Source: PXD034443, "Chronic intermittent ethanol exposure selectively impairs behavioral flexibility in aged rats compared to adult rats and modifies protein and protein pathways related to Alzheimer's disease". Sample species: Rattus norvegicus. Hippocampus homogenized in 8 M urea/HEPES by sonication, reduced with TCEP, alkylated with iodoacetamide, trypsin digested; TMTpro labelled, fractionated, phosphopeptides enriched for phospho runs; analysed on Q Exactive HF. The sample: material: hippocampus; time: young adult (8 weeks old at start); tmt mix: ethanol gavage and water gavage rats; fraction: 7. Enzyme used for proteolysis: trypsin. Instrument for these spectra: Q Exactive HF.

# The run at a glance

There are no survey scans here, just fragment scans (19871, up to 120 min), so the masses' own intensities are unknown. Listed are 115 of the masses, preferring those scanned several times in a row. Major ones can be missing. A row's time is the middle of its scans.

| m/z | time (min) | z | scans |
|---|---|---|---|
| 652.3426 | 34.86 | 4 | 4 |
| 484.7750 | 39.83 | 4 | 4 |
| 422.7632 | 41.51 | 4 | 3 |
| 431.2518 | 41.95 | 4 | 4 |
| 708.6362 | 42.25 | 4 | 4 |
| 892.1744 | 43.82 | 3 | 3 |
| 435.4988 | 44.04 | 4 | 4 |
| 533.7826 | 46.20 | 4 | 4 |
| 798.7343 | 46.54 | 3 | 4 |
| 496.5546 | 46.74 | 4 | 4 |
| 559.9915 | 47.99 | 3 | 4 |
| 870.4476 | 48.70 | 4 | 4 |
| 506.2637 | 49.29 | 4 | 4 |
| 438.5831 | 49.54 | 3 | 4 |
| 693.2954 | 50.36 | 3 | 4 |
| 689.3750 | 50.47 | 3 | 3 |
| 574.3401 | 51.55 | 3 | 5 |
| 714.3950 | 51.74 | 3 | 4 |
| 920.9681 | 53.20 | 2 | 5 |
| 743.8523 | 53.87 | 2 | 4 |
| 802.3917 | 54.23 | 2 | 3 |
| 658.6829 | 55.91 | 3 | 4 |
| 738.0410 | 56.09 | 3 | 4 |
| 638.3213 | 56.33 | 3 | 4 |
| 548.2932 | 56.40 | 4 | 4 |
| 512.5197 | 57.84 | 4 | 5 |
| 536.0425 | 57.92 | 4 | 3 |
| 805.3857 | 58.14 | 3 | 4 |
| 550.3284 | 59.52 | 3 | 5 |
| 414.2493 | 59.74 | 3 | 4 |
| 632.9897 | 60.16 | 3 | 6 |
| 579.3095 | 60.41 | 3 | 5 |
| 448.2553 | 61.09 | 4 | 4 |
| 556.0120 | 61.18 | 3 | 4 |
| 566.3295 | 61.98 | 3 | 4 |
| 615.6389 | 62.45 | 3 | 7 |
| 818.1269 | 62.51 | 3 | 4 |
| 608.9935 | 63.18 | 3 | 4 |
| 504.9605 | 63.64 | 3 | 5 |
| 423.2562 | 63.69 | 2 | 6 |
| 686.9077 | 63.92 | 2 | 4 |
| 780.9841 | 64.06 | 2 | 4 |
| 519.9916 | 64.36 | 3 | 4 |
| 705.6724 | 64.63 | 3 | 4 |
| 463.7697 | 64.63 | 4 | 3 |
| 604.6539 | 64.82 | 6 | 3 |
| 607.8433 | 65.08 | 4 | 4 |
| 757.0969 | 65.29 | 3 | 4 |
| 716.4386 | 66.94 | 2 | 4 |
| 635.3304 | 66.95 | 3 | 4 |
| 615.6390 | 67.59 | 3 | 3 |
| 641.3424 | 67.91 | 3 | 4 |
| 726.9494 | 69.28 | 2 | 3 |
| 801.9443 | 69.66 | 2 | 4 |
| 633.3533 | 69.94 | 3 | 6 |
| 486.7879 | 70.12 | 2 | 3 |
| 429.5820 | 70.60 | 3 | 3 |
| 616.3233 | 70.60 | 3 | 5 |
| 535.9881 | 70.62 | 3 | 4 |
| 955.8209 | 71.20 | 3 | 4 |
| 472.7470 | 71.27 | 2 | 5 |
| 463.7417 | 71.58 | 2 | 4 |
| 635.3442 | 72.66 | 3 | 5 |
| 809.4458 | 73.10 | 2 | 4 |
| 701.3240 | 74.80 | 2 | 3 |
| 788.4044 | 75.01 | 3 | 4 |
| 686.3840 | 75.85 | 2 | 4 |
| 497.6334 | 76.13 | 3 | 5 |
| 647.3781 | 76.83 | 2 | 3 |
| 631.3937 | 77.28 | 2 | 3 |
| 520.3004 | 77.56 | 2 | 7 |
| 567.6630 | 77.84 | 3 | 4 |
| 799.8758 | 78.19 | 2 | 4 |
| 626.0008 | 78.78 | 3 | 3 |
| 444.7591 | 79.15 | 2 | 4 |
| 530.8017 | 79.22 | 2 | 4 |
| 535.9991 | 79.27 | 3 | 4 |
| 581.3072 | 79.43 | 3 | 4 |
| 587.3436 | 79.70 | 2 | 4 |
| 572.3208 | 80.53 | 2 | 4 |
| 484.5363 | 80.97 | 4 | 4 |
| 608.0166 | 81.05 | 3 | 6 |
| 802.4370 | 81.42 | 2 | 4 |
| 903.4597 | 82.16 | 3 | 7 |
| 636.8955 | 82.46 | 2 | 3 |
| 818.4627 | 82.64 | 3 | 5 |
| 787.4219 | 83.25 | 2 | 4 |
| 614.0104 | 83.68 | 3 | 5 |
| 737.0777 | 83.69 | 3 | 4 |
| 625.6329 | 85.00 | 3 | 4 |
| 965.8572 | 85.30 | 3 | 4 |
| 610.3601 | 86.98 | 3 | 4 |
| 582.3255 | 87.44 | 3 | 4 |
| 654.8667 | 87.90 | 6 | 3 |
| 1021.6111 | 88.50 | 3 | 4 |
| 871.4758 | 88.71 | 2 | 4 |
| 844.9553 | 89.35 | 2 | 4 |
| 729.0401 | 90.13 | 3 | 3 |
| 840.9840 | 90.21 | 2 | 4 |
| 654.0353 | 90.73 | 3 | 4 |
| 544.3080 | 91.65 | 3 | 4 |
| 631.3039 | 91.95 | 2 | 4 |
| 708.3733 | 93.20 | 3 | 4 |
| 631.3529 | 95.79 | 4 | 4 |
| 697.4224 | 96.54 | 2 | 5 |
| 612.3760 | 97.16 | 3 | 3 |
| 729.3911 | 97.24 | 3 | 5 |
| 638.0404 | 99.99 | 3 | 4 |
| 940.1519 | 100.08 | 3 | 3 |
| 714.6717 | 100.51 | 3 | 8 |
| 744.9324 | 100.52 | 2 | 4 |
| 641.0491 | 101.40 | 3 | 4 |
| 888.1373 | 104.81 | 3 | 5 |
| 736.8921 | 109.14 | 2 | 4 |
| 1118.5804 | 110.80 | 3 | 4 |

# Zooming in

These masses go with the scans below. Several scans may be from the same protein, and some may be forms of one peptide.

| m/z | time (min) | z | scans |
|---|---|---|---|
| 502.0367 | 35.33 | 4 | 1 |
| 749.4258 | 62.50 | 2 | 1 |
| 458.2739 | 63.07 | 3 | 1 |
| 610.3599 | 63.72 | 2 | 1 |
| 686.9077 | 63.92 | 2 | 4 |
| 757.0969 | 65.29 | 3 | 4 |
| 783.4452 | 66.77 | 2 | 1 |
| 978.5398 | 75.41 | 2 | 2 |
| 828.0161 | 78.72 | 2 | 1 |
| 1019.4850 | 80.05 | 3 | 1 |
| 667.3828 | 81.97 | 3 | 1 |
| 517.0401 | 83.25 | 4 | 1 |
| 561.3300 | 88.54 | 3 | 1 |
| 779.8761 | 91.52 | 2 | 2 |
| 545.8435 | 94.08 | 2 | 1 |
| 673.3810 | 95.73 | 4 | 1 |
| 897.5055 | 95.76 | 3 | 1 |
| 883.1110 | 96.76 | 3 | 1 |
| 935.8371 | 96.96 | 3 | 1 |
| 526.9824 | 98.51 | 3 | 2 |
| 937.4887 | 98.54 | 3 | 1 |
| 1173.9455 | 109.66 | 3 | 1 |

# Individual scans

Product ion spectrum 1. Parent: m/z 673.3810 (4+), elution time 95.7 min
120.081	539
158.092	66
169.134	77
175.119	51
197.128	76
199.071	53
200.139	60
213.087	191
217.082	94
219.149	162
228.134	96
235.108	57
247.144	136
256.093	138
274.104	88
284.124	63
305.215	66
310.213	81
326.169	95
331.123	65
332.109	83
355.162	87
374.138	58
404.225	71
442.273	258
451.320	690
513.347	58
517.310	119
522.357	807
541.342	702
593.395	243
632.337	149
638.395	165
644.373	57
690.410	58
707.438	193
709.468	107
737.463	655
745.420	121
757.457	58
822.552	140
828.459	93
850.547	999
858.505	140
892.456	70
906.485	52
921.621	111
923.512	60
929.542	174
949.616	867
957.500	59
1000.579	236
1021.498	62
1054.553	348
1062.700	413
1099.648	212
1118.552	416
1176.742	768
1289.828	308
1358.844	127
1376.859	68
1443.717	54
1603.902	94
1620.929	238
Call: (tmtpro)-HVPVLVLNISEDFSENAAK(tmtpro) - almost certain, 99%
Peak labels:
120.081	Imm-F
169.134	VP-CO internal
197.128	VP internal
199.071	SE-H2O internal
200.139	LN-CO internal
217.082	SE internal
228.134	LN internal
235.108	FS internal
305.215	whole tag
310.213	PVL internal
331.123	SEN internal
332.109	SED internal
442.273	b1+
451.320	y1+
513.347	a2+
522.357	y2+
541.342	b2+
593.395	y3+
638.395	b3+
690.410	y4-NH3+
707.438	y4+
709.468	a4+
737.463	b4+
822.552	a5+
850.547	b5+
906.485	y6-NH3+
921.621	a6+
923.512	y6+
949.616	b6+
1062.700	b7+
1176.742	b8+
1289.828	b9+
1358.844	b10-H2O+
1376.859	b10+
1603.902	b12-NH3+
1620.929	b12+

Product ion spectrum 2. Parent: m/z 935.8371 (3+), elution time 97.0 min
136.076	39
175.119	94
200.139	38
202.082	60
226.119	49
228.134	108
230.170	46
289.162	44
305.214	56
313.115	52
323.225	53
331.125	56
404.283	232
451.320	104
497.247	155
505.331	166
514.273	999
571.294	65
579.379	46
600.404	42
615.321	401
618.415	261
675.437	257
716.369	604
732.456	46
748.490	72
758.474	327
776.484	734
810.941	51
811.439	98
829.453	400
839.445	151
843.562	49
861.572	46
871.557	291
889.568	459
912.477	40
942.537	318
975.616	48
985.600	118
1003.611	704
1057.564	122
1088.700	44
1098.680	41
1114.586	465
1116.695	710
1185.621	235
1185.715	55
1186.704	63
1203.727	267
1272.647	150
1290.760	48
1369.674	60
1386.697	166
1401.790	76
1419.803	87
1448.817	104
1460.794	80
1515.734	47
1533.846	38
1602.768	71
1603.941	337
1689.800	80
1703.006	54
Call: (tmtpro)-VTLGTLNLSSENSAGDLLTTPQNR - almost certain, 99%
Peak labels:
175.119	y1+
200.139	LN-CO internal
202.082	NS internal
226.119	PQ internal
228.134	LN internal
289.162	y2+
305.214	whole tag
313.115	SEN-H2O internal
331.125	SEN internal
404.283	b1+
497.247	y4-NH3+
505.331	b2+
514.273	y4+
600.404	b3-H2O+
615.321	y5+
618.415	b3+
675.437	b4+
716.369	y6+
748.490	a5+
758.474	b5-H2O+
776.484	b5+
811.439	y7-H2O+
829.453	y7+
861.572	a6+
871.557	b6-H2O+
889.568	b6+
942.537	y8+
975.616	a7+
985.600	b7-H2O+
1003.611	b7+
1057.564	y9+
1088.700	a8+
1098.680	b8-H2O+
1114.586	y10+
1116.695	b8+
1185.621	y11+
1185.715	b9-H2O+
1186.704	b9-NH3+
1203.727	b9+
1272.647	y12+
1290.760	b10+
1369.674	y13-NH3+
1386.697	y13+
1401.790	b11-H2O+
1419.803	b11+
1515.734	y14+
1533.846	b12+
1602.768	y15+
1689.800	y16+

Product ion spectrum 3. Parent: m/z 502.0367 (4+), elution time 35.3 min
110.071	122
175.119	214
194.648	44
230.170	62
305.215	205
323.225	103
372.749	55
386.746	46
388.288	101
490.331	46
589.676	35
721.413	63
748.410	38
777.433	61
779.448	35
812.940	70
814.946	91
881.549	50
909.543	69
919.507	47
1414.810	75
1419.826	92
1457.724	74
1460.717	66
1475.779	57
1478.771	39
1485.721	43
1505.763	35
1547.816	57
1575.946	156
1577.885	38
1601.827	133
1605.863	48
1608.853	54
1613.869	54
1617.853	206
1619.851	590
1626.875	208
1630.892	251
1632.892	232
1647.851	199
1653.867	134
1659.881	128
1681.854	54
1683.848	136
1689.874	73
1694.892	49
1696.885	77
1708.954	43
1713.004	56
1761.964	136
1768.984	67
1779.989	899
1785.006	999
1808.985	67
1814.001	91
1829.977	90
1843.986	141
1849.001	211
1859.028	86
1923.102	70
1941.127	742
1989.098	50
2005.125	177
Call: unidentified

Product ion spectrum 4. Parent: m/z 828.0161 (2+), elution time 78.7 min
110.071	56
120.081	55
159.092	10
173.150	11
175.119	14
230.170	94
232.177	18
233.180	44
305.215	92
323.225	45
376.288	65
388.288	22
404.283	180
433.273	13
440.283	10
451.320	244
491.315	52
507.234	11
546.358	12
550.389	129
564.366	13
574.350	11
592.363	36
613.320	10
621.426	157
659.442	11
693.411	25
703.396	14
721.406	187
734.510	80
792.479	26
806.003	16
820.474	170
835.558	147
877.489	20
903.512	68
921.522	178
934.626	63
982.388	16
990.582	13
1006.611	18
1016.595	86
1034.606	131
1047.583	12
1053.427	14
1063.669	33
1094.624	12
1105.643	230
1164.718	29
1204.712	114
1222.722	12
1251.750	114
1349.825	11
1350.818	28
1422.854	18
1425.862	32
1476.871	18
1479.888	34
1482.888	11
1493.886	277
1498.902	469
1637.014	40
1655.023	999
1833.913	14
Call: (tmtpro)-VSTEVTLAVK(tmtpro) - almost certain, 99%
Peak labels:
305.215	whole tag
376.288	a1+
404.283	b1+
451.320	y1+
491.315	b2+
550.389	y2+
564.366	a3+
574.350	b3-H2O+
592.363	b3+
621.426	y3+
693.411	a4+
703.396	b4-H2O+
721.406	b4+
734.510	y4+
792.479	a5+
820.474	b5+
835.558	y5+
903.512	b6-H2O+
921.522	b6+
934.626	y6+
1006.611	a7+
1016.595	b7-H2O+
1034.606	b7+
1063.669	y7+
1105.643	b8+
1164.718	y8+
1204.712	b9+
1251.750	y9+
1655.023	prec+

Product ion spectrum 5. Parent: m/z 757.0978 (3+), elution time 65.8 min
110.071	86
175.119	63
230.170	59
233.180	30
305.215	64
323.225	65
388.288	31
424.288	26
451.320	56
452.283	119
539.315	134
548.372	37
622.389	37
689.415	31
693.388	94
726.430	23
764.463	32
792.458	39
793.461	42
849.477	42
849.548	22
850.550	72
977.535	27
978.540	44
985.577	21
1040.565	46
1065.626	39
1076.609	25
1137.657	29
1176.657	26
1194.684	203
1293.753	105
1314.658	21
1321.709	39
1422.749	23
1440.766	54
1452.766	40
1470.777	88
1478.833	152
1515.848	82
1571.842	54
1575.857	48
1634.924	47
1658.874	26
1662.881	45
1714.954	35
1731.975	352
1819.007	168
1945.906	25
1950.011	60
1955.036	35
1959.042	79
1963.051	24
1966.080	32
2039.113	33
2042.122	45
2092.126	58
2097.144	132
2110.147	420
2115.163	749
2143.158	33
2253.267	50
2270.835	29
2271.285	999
Call: (tmtpro)-FSPGVGQVGATDEIK(tmtpro)R - highly likely, 90%
Peak labels:
175.119	y1+
305.215	whole tag
424.288	a1+
452.283	b1+
539.315	b2+
693.388	b4+
764.463	a5+
792.458	b5+
849.477	b6+
849.548	y4+
977.535	b7+
1065.626	y6+
1076.609	b8+
1176.657	y8-NH3+
1662.881	b14+

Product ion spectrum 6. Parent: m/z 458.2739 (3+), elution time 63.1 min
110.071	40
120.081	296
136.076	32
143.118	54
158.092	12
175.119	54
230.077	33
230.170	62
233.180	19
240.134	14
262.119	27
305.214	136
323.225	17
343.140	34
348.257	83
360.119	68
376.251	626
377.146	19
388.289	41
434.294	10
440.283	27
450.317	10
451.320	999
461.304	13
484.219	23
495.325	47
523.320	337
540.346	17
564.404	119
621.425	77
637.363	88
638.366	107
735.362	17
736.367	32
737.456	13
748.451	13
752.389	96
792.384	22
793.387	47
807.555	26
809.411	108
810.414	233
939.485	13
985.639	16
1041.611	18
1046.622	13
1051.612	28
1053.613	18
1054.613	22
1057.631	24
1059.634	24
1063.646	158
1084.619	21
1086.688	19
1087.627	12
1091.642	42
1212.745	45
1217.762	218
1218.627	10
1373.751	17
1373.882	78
Call: (tmtpro)-AFNDGLK(tmtpro) - almost certain, 99%
Peak labels:
120.081	Imm-F
230.077	ND internal
262.119	FN internal
305.214	whole tag
348.257	a1+
376.251	b1+
377.146	FND internal
434.294	y1-NH3+
451.320	y1+
495.325	a2+
523.320	b2+
564.404	y2+
621.425	y3+
637.363	b3+
735.362	b4-NH3+
752.389	b4+
792.384	b5-NH3+
809.411	b5+

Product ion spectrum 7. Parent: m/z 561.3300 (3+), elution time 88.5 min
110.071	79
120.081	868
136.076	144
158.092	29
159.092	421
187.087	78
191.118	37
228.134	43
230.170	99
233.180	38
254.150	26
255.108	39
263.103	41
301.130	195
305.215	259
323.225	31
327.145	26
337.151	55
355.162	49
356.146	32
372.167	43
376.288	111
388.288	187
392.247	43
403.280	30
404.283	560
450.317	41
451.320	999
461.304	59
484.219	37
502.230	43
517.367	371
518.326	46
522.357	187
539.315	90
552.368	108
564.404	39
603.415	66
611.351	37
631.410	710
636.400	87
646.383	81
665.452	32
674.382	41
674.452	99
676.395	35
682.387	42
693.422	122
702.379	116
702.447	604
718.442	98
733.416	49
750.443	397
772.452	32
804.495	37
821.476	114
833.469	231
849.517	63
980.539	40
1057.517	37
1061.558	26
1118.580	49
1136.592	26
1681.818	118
Call: (tmtpro)-VINAFDD(-h2o)GLK(tmtpro) - more likely than not, 70% / (tmtpro)-VINAFD(-h2o)DGLK(tmtpro) - less likely, 15%
These differ only in where the modification sits.
Peak labels (first sequence):
120.081	Imm-F
228.134	IN internal
263.103	FD internal
305.215	whole tag
376.288	a1+
404.283	b1+
451.320	y1+
517.367	b2+
564.404	y2+
603.415	a3+
631.410	b3+
674.452	a4+
702.447	b4+
718.442	y4+
833.469	y5+
849.517	b5+
980.539	y6+
1061.558	b7+
1118.580	b8+

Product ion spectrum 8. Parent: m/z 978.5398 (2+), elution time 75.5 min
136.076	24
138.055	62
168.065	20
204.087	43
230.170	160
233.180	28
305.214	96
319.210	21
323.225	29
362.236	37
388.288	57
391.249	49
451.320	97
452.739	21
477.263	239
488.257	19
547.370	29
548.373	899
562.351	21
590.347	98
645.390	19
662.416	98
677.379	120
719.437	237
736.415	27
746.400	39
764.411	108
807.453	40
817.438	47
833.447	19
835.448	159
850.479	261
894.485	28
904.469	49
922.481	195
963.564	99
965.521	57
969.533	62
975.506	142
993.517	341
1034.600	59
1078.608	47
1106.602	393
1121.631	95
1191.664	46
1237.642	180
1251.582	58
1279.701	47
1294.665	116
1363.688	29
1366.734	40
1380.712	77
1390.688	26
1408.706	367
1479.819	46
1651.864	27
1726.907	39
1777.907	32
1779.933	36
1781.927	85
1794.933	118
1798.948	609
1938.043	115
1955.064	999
Call: (tmtpro)-GDLSSASAIMGNPK(tmtpro) - almost certain, 99%
Peak labels:
305.214	whole tag
362.236	b1+
451.320	y1+
477.263	b2+
548.373	y2+
562.351	a3+
590.347	b3+
645.390	y3-NH3+
662.416	y3+
677.379	b4+
719.437	y4+
736.415	a5+
746.400	b5-H2O+
764.411	b5+
807.453	a6+
817.438	b6-H2O+
833.447	y5-NH3+
835.448	b6+
850.479	y5+
894.485	a7+
904.469	b7-H2O+
922.481	b7+
963.564	y6+
965.521	a8+
969.533	prec-H2O++
975.506	b8-H2O+
993.517	b8+
1034.600	y7+
1078.608	a9+
1106.602	b9+
1121.631	y8+
1237.642	b10+
1279.701	y10+
1294.665	b11+
1366.734	y11+
1380.712	a12+
1390.688	b12-H2O+
1408.706	b12+
1479.819	y12+

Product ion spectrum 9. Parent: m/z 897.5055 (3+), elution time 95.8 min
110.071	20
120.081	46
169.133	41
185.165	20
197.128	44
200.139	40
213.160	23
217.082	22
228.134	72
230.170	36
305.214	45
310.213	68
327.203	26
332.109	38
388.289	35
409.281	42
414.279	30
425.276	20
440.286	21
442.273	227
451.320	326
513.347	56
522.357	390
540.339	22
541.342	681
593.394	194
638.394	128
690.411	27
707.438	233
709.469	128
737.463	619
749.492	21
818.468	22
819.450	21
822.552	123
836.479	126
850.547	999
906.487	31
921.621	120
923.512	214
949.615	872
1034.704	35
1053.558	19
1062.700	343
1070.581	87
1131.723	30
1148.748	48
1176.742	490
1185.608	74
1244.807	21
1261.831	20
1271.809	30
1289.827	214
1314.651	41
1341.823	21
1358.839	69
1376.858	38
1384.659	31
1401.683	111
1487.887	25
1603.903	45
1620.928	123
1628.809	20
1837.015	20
The same neutral mass as scan 1, at another charge and at about the same time. Recurring here: scan 1's b9+, b10+, b12+, y1+, y2+, y3+, y4+ and y6+.
Call: (tmtpro)-HVPVLVLNISEDFSENAAK(tmtpro) - almost certain, 99%
Peak labels:
110.071	Imm-H
120.081	Imm-F
169.133	VP-CO internal
185.165	VL-CO internal
197.128	VP internal
200.139	LN-CO internal
213.160	VL internal
217.082	SE internal
228.134	LN internal
305.214	whole tag
310.213	PVL internal
327.203	VLN internal
332.109	SED internal
409.281	VPVL internal
414.279	a1+
440.286	LVLN internal
442.273	b1+
451.320	y1+
513.347	a2+
522.357	y2+
541.342	b2+
593.394	y3+
638.394	b3+
690.411	y4-NH3+
707.438	y4+
709.469	a4+
737.463	b4+
818.468	y5-H2O+
819.450	y5-NH3+
822.552	a5+
836.479	y5+
850.547	b5+
906.487	y6-NH3+
921.621	a6+
923.512	y6+
949.615	b6+
1034.704	a7+
1053.558	y7-NH3+
1062.700	b7+
1070.581	y7+
1148.748	a8+
1176.742	b8+
1185.608	y8+
1261.831	a9+
1271.809	b9-H2O+
1289.827	b9+
1314.651	y9+
1358.839	b10-H2O+
1376.858	b10+
1384.659	y10-NH3+
1401.683	y10+
1487.887	b11-H2O+
1603.903	b12-NH3+
1620.928	b12+
1628.809	y12+
1837.015	b14-H2O+

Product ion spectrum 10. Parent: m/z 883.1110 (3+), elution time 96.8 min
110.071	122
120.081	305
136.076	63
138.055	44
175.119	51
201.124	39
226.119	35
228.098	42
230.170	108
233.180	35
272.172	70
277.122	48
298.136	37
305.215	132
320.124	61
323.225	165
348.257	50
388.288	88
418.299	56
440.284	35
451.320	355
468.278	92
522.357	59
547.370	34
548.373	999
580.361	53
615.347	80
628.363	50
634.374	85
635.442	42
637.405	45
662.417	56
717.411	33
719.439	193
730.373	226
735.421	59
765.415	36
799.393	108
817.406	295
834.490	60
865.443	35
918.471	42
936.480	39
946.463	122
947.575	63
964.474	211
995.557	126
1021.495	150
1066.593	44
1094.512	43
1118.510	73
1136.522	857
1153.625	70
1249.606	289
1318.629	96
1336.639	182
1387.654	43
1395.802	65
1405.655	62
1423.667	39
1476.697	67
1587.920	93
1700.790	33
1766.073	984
Compared with scan 8, the neutral mass is about 691.25 Da heavier. Recurring here: that scan's y1+, y2+, y3+ and y4+.
Call: (tmtpro)-YFDSFGDLSSASAIM(diox)GNPK(tmtpro) - highly likely, 90%
Peak labels:
120.081	Imm-F
136.076	Imm-Y
201.124	LS internal
277.122	IM(diox) internal
305.215	whole tag
320.124	FGD internal
440.284	a1+
451.320	y1+
468.278	b1+
548.373	y2+
615.347	b2+
662.417	y3+
719.439	y4+
730.373	b3+
799.393	b4-H2O+
817.406	b4+
865.443	y5-NH3+
936.480	a5+
946.463	b5-H2O+
964.474	b5+
995.557	y6+
1021.495	b6+
1066.593	y7+
1118.510	b7-H2O+
1136.522	b7+
1153.625	y8+
1249.606	b8+
1318.629	b9-H2O+
1336.639	b9+
1405.655	b10-H2O+
1423.667	b10+
1476.697	b11-H2O+

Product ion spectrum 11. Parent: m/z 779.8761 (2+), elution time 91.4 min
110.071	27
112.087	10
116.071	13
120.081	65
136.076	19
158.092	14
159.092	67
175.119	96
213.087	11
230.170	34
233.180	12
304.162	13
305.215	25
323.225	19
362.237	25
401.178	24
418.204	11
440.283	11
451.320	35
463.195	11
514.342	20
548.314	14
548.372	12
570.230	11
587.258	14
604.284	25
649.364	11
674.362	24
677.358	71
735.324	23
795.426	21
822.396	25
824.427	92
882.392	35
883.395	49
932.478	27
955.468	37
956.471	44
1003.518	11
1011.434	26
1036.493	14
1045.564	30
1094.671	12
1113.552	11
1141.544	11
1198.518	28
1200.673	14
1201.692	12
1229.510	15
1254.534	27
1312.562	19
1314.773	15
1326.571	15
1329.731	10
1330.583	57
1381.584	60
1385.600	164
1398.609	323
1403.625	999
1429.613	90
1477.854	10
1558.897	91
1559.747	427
Call: (tmtpro)-GWEFMWNER - almost certain, 99%
Peak labels:
112.087	Imm-R-NH3
120.081	Imm-F
158.092	y1-NH3+
159.092	Imm-W
175.119	y1+
304.162	y2+
305.215	whole tag
362.237	b1+
401.178	y3-NH3+
418.204	y3+
548.314	b2+
587.258	y4-NH3+
604.284	y4+
649.364	a3+
677.358	b3+
735.324	y5+
824.427	b4+
882.392	y6+
955.468	b5+
956.471	b5+ iso1
1011.434	y7+
1113.552	a6+
1141.544	b6+

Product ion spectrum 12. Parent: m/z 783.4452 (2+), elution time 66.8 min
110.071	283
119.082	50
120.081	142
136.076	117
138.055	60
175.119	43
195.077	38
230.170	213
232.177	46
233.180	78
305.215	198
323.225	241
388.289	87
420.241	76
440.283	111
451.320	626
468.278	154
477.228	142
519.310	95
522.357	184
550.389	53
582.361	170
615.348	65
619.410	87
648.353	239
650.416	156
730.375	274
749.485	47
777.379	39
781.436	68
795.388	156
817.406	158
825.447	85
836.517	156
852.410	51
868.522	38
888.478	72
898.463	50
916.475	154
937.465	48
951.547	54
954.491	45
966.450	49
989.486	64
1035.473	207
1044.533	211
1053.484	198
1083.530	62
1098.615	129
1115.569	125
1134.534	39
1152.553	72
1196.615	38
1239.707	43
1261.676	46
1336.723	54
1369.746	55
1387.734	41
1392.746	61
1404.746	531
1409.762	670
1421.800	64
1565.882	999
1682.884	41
Call: (tmtpro)-YFDSVQAK(tmtpro) - almost certain, 99%
Peak labels:
120.081	Imm-F
136.076	Imm-Y
305.215	whole tag
440.283	a1+
451.320	y1+
468.278	b1+
522.357	y2+
615.348	b2+
650.416	y3+
730.375	b3+
749.485	y4+
817.406	b4+
836.517	y5+
888.478	a5+
898.463	b5-H2O+
916.475	b5+
951.547	y6+
1044.533	b6+
1098.615	y7+
1115.569	b7+
1565.882	prec+
Likely also present: (tmtpro)-DVEM(ox)GNSVIEENEMK(tmtpro), charge 3, m/z 783.39; its peaks: b2+ 519.310, y2+ 582.361, b3+ 648.353, b4+ 795.388, y4+ 825.447, b5+ 852.410, y5+ 954.491, b6+ 966.450, b7+ 1053.484, y6+ 1083.530, b8+ 1152.553, y7+ 1196.615

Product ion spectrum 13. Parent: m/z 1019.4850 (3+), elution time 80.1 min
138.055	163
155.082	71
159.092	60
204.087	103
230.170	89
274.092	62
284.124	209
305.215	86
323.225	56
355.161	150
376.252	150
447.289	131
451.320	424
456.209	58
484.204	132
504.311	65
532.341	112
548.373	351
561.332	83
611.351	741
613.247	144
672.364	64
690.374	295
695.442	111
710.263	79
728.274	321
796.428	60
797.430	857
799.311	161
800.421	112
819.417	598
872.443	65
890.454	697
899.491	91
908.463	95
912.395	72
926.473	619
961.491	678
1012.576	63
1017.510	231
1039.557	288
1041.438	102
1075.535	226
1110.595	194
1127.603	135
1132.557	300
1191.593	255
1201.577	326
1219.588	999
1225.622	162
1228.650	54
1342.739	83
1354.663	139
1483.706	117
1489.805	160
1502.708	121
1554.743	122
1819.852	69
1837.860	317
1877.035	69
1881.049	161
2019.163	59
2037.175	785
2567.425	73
Call: (tmtpro)-AAGGEEAAGGGSPGEAEEDALEWC(cam)K(tmtpro) - almost certain, 99%
Peak labels:
155.082	PG internal
159.092	Imm-W
284.124	PGE internal
305.215	whole tag
355.161	PGEA internal
376.252	b1+
447.289	b2+
451.320	y1+
484.204	PGEAE internal
504.311	b3+
561.332	b4+
611.351	y2+
613.247	PGEAEE internal
672.364	b5-H2O+
690.374	b5+
797.430	y3+
819.417	b6+
872.443	b7-H2O+
890.454	b7+
908.463	y4-H2O+
926.473	y4+
961.491	b8+
1039.557	y5+
1075.535	b10+
1110.595	y6+
1132.557	b11+
1191.593	a12+
1201.577	b12-H2O+
1219.588	b12+
1225.622	y7+
1354.663	y8+
1483.706	y9+
1502.708	b15+
1554.743	y10+
1819.852	y13-H2O+
1837.860	y13+

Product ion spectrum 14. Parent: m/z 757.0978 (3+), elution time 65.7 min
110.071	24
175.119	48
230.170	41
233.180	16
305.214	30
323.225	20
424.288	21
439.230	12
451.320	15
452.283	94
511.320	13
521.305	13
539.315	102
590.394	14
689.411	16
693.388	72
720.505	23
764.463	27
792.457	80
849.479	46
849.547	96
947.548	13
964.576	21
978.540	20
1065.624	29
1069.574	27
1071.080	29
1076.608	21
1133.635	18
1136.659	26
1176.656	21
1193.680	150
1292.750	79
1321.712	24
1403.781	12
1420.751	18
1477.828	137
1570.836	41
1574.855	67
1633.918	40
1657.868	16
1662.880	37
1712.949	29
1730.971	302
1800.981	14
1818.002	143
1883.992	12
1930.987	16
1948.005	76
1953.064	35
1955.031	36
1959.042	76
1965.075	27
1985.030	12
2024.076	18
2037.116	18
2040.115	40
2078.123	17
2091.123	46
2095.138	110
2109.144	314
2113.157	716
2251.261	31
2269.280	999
Same precursor as scan 5 and at about the same time. Shared peaks include that scan's b2+, b4+, b5+, b6+, b8+, y1+, y4+ and y6+.
Call: (tmtpro)-FSPGVGQVGATDEIK(tmtpro)R - almost certain, 99%
Peak labels:
175.119	y1+
305.214	whole tag
424.288	a1+
439.230	PGVGQ internal
452.283	b1+
511.320	a2+
521.305	b2-H2O+
539.315	b2+
590.394	y2-NH3+
693.388	b4+
720.505	y3+
764.463	a5+
792.457	b5+
849.479	b6+
849.547	y4+
947.548	y5-NH3+
964.576	y5+
1065.624	y6+
1076.608	b8+
1133.635	b9+
1136.659	y7+
1176.656	y8-NH3+
1193.680	y8+
1292.750	y9+
1403.781	y10-NH3+
1420.751	b12+
1477.828	y11+
1633.918	y13+
1712.949	y14-H2O+
1730.971	y14+
1800.981	y15-NH3+
1818.002	y15+
2078.123	b15-NH3+
2269.280	prec+

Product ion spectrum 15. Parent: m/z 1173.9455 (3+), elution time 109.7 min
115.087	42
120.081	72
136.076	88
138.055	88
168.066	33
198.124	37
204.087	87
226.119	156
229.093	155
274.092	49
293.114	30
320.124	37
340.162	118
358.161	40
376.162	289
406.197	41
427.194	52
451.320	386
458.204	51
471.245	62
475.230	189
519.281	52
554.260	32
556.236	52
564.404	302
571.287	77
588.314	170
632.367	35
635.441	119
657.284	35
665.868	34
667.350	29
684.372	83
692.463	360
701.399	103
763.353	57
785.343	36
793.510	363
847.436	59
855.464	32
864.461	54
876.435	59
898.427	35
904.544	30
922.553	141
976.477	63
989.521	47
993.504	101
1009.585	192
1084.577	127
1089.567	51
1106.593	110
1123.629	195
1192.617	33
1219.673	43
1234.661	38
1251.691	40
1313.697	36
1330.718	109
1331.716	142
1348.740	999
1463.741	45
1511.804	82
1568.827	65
Call: NNFVLIYELLDEILDFGYPQNSETGALK(tmtpro) - almost certain, 99%
Peak labels:
120.081	Imm-F
136.076	Imm-Y
198.124	PQ-CO internal
226.119	PQ internal
229.093	b2+
293.114	YE internal
320.124	DFG internal
340.162	PQN internal
358.161	LDE internal
376.162	b3+
406.197	IYE internal
427.194	PQNS internal
451.320	y1+
458.204	b4-NH3+
471.245	ELLD internal
475.230	b4+
519.281	LIYE internal
556.236	PQNSE internal
564.404	y2+
571.287	b5-NH3+
588.314	b5+
635.441	y3+
657.284	PQNSET internal
665.868	y10-H2O++
684.372	b6-NH3+
692.463	y4+
701.399	b6+
793.510	y5+
847.436	b7-NH3+
864.461	b7+
904.544	y6-H2O+
922.553	y6+
976.477	b8-NH3+
993.504	b8+
1009.585	y7+
1089.567	b9-NH3+
1106.593	b9+
1123.629	y8+
1219.673	b10+
1234.661	y9-NH3+
1251.691	y9+
1330.718	y10-H2O+
1331.716	y10-NH3+
1348.740	y10+
1463.741	b12+
1511.804	y11+
1568.827	y12+

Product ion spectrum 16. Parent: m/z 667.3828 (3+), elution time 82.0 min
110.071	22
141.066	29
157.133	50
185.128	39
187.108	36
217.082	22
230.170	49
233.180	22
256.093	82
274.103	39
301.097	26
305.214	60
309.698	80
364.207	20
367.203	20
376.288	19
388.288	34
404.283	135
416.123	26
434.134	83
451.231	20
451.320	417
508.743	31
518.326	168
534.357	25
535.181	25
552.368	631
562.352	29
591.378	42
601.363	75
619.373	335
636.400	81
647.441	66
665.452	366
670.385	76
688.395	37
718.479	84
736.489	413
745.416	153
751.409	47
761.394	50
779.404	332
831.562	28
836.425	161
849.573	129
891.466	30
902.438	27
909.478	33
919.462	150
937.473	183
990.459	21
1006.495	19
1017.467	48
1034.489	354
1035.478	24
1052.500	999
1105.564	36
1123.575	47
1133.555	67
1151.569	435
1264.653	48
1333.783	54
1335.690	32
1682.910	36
Call: (tmtpro)-VNTC(cam)GTDVIALTK(tmtpro) - almost certain, 99%
Peak labels:
157.133	IA-CO internal
185.128	IA internal
217.082	TD internal
256.093	GTD-H2O internal
274.103	GTD internal
305.214	whole tag
376.288	a1+
404.283	b1+
434.134	C(cam)GTD internal
451.320	y1+
518.326	b2+
534.357	y2-H2O+
552.368	y2+
591.378	a3+
601.363	b3-H2O+
619.373	b3+
647.441	y3-H2O+
665.452	y3+
718.479	y4-H2O+
736.489	y4+
751.409	a4+
761.394	b4-H2O+
779.404	b4+
831.562	y5-H2O+
836.425	b5+
849.573	y5+
909.478	a6+
919.462	b6-H2O+
937.473	b6+
1034.489	b7-H2O+
1035.478	b7-NH3+
1052.500	b7+
1123.575	a8+
1133.555	b8-H2O+
1151.569	b8+
1264.653	b9+
1335.690	b10+

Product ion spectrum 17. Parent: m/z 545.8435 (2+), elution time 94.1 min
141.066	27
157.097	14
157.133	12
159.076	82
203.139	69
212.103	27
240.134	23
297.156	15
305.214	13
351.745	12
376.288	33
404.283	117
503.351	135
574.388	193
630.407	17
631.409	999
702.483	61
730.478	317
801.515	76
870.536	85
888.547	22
Call: (tmtpro)-VVAGVASAL - almost certain, 99%
Peak labels:
141.066	AS-H2O internal
157.097	GV internal
159.076	AS internal
203.139	y2+
305.214	whole tag
376.288	a1+
404.283	b1+
503.351	b2+
574.388	b3+
631.409	b4+
702.483	a5+
730.478	b5+
801.515	b6+
870.536	b7-H2O+
888.547	b7+

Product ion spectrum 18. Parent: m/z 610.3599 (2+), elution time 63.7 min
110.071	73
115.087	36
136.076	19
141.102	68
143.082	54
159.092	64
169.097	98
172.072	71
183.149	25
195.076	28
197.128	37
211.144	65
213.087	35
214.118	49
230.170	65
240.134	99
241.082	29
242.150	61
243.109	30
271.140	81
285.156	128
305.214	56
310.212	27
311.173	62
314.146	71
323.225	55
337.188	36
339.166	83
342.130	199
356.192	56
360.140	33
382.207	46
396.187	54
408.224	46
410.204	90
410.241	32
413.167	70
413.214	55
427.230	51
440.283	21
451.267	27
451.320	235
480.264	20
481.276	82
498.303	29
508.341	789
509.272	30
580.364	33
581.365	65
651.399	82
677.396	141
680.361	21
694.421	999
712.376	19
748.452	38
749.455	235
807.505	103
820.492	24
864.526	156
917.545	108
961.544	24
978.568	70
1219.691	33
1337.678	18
Call: AAVNGLWGK(tmtpro) - almost certain, 99%
Peak labels:
115.087	a2+
143.082	b2+
159.092	Imm-W
172.072	NG internal
214.118	VN internal
242.150	b3+
271.140	VNG internal
285.156	AVN internal
305.214	whole tag
339.166	b4-NH3+
356.192	b4+
396.187	b5-NH3+
413.214	b5+
451.320	y1+
481.276	y6-NH3++
508.341	y2+
509.272	b6-NH3+
677.396	y3-NH3+
694.421	y3+
712.376	b7+
807.505	y4+
864.526	y5+
961.544	y6-NH3+
978.568	y6+

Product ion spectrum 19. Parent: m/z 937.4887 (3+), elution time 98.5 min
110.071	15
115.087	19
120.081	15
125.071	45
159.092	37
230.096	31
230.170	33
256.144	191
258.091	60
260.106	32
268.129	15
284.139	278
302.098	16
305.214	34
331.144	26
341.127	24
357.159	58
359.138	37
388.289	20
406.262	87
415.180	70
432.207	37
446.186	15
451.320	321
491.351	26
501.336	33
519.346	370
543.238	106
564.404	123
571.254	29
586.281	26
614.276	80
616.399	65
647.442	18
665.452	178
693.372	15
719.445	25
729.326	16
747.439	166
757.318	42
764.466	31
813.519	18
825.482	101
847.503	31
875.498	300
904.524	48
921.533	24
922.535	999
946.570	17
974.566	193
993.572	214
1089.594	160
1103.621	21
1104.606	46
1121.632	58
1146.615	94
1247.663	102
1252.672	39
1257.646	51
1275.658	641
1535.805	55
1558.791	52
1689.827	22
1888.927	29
Call: (tmtpro)-TLPMQVDGEPWMQAPC(cam)TIK(tmtpro) - almost certain, 99%
Peak labels:
159.092	Imm-W
230.096	PC(cam)-CO internal
256.144	PW-CO internal
258.091	PC(cam) internal
260.106	MQ internal
284.139	PW internal
302.098	DGE internal
305.214	whole tag
331.144	MQA internal
341.127	PC(cam)T-H2O internal
357.159	PMQ internal
359.138	PC(cam)T internal
406.262	b1+
415.180	PWM internal
446.186	WMQ internal
451.320	y1+
491.351	a2+
501.336	b2-H2O+
519.346	b2+
543.238	PWMQ internal
564.404	y2+
571.254	PMQVD internal
614.276	PWMQA internal
616.399	b3+
647.442	y3-H2O+
665.452	y3+
719.445	a4+
747.439	b4+
825.482	y4+
847.503	a5+
875.498	b5+
904.524	y5-H2O+
922.535	y5+
946.570	a6+
974.566	b6+
993.572	y6+
1089.594	b7+
1103.621	y7-H2O+
1104.606	y7-NH3+
1121.632	y7+
1146.615	b8+
1247.663	a9+
1252.672	y8+
1257.646	b9-H2O+
1275.658	b9+
1535.805	y10+
1558.791	b11+
1689.827	b12+
1888.927	b14+

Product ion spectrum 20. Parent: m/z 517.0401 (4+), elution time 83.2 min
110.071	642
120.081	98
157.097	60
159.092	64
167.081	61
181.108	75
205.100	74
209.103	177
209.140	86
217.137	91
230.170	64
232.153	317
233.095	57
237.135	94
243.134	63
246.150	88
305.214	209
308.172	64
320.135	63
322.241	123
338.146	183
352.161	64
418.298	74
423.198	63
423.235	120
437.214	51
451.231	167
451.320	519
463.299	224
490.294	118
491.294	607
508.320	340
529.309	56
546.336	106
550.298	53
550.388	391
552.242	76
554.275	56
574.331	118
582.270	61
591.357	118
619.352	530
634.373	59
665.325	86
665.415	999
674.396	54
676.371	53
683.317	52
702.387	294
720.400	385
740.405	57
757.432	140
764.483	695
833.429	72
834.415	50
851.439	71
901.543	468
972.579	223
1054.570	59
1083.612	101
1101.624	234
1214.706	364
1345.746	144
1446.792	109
Call: (tmtpro)-WQTMIEAHVDVK(tmtpro) - almost certain, 99%
Peak labels:
110.071	Imm-H
159.092	Imm-W
181.108	AH-CO internal
205.100	TM-CO internal
209.103	AH internal
209.140	HV-CO internal
233.095	TM internal
237.135	HV internal
243.134	IE internal
305.214	whole tag
308.172	AHV internal
320.135	EAH-H2O internal
338.146	EAH internal
352.161	HVD internal
423.198	AHVD internal
437.214	EAHV internal
451.231	IEAH internal
451.320	y1+
463.299	a1+
491.294	b1+
550.388	y2+
591.357	a2+
619.352	b2+
665.415	y3+
702.387	b3-H2O+
720.400	b3+
764.483	y4+
833.429	b4-H2O+
834.415	b4-NH3+
851.439	b4+
901.543	y5+
972.579	y6+
1083.612	y7-H2O+
1101.624	y7+
1214.706	y8+
1345.746	y9+
1446.792	y10+

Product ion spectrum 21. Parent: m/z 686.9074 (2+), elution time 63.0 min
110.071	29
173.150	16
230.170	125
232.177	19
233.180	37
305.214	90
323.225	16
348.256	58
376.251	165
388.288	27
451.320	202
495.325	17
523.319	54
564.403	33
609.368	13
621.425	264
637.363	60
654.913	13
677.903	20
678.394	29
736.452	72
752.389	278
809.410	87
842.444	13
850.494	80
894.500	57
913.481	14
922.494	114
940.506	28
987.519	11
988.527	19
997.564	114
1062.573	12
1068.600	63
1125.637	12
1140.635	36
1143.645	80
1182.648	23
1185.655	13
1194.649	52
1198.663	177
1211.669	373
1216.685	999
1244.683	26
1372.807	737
Same neutral mass as scan 6, at another charge and at about the same time. The peaks in common include scan 6's b1+, b2+, b3+, b4+, b5+, y1+, y2+ and y3+.
Call: (tmtpro)-AFNDGLK(tmtpro) - almost certain, 99%
Peak labels:
305.214	whole tag
348.256	a1+
376.251	b1+
451.320	y1+
495.325	a2+
523.319	b2+
564.403	y2+
609.368	a3+
621.425	y3+
637.363	b3+
677.903	prec-H2O++
678.394	prec-NH3++
736.452	y4+
752.389	b4+
809.410	b5+
850.494	y5+
894.500	a6+
922.494	b6+
997.564	y6+
1372.807	prec+

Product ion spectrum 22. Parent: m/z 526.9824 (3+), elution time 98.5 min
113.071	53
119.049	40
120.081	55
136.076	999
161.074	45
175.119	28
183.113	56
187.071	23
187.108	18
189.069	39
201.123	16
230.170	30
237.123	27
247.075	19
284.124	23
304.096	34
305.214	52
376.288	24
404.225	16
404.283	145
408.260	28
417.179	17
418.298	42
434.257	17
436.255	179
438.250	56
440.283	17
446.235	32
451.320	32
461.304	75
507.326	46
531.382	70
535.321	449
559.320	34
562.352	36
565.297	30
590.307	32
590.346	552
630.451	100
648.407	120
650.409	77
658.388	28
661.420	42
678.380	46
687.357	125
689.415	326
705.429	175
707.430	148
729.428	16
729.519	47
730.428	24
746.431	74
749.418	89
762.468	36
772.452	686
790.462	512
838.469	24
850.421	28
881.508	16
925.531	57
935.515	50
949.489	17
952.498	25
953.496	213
Call: (tmtpro)-LLVVYPWTQR - almost certain, 99%
Peak labels:
136.076	Imm-Y
175.119	y1+
305.214	whole tag
404.225	y3+
418.298	b1+
531.382	b2+
590.307	y4+
630.451	b3+
687.357	y5+
729.519	b4+
850.421	y6+
949.489	y7+
Likely also present: (tmtpro)-EMLAVAVLAAER, charge 3, m/z 526.31; its peaks: y4+ 446.235, y5+ 559.320, b2+ 565.297, y6+ 658.388, b3+ 678.380, y7+ 729.428, b4+ 749.418

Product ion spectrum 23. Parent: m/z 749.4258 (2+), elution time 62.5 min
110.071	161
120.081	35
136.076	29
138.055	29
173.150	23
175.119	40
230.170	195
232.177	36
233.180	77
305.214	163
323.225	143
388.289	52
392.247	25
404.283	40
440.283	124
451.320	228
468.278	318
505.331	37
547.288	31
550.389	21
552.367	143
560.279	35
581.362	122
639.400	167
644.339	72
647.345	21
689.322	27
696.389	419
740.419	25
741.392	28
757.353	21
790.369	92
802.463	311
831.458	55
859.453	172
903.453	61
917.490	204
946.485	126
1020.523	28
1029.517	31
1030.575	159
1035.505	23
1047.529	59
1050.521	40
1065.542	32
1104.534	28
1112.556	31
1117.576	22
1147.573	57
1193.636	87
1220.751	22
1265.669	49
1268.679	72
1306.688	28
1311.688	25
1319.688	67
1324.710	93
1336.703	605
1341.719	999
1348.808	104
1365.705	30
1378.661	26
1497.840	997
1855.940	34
Call: (tmtpro)-YIDYSTK(tmtpro) - almost certain, 99%
Peak labels:
136.076	Imm-Y
305.214	whole tag
440.283	a1+
451.320	y1+
468.278	b1+
552.367	y2+
581.362	b2+
639.400	y3+
696.389	b3+
740.419	prec-H2O++
802.463	y4+
831.458	a4+
859.453	b4+
917.490	y5+
946.485	b5+
1029.517	b6-H2O+
1030.575	y6+
1047.529	b6+
1497.840	prec+

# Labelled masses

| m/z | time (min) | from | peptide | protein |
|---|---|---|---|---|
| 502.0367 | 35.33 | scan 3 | no label | - |
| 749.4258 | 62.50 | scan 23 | (tmtpro)-YIDYSTK(tmtpro) | Dgka |
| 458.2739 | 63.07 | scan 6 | (tmtpro)-AFNDGLK(tmtpro) | Hbb (or a close relative) |
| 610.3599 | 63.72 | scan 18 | AAVNGLWGK(tmtpro) | Hbb (or a close relative) |
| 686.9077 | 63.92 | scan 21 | (tmtpro)-AFNDGLK(tmtpro) | Hbb (or a close relative) |
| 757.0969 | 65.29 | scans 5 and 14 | (tmtpro)-FSPGVGQVGATDEIK(tmtpro)R | Ubr2 |
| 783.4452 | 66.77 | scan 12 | (tmtpro)-YFDSVQAK(tmtpro) | Ubr2 |
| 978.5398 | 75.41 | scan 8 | (tmtpro)-GDLSSASAIMGNPK(tmtpro) | Hbb (or a close relative) |
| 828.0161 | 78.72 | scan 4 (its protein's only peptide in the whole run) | (tmtpro)-VSTEVTLAVK(tmtpro) | Sacm1l (rests on one peptide) |
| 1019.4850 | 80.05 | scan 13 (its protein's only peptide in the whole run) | (tmtpro)-AAGGEEAAGGGSPGEAEEDALEWC(cam)K(tmtpro) | Ubr3 (rests on one peptide) |
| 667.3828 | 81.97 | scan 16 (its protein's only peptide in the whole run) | (tmtpro)-VNTC(cam)GTDVIALTK(tmtpro) | Borcs7 (rests on one peptide) |
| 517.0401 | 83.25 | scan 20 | (tmtpro)-WQTMIEAHVDVK(tmtpro) | Rps3a |
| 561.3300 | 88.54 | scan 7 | (tmtpro)-VINAFDD(-h2o)GLK(tmtpro) (site uncertain) | Hbb (or a close relative) |
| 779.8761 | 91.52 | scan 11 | (tmtpro)-GWEFMWNER | Ckmt1 (or a close relative) |
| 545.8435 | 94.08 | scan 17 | (tmtpro)-VVAGVASAL | Hbb (or a close relative) |
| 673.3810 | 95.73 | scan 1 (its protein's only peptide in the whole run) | (tmtpro)-HVPVLVLNISEDFSENAAK(tmtpro) | Dguok (rests on one peptide) |
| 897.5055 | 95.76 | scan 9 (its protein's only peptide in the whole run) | (tmtpro)-HVPVLVLNISEDFSENAAK(tmtpro) | Dguok (rests on one peptide) |
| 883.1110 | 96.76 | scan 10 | (tmtpro)-YFDSFGDLSSASAIM(diox)GNPK(tmtpro) | Hbb (or a close relative) |
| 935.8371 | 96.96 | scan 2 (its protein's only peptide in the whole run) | (tmtpro)-VTLGTLNLSSENSAGDLLTTPQNR | Nacad (rests on one peptide) |
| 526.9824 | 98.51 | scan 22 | (tmtpro)-LLVVYPWTQR | Hbb (or a close relative) |
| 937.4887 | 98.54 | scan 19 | (tmtpro)-TLPMQVDGEPWMQAPC(cam)TIK(tmtpro) | Dgka |
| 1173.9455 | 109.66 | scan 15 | NNFVLIYELLDEILDFGYPQNSETGALK(tmtpro) | Ap2m1 |

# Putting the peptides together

- Scans 5, 12 and 14: 2 peptides of E3 ubiquitin-protein ligase (Ubr2, D5MTH0). These scans cover residues 765-780 and 1180-1187 of its 1755 residues.
- Scans 6, 7, 8, 10, 17, 18, 21 and 22: 7 peptides of Hemoglobin subunit beta-1 (Hbb, P02091). These scans cover residues 10-18, 32-60, 68-77 and 134-142 of its 147 residues. 4 of the peptides could also come from a close relative.
- Scans 19 and 23: 2 peptides of Diacylglycerol kinase alpha (Dgka, P51556). These scans cover residues 19-25 and 684-702 of its 727 residues.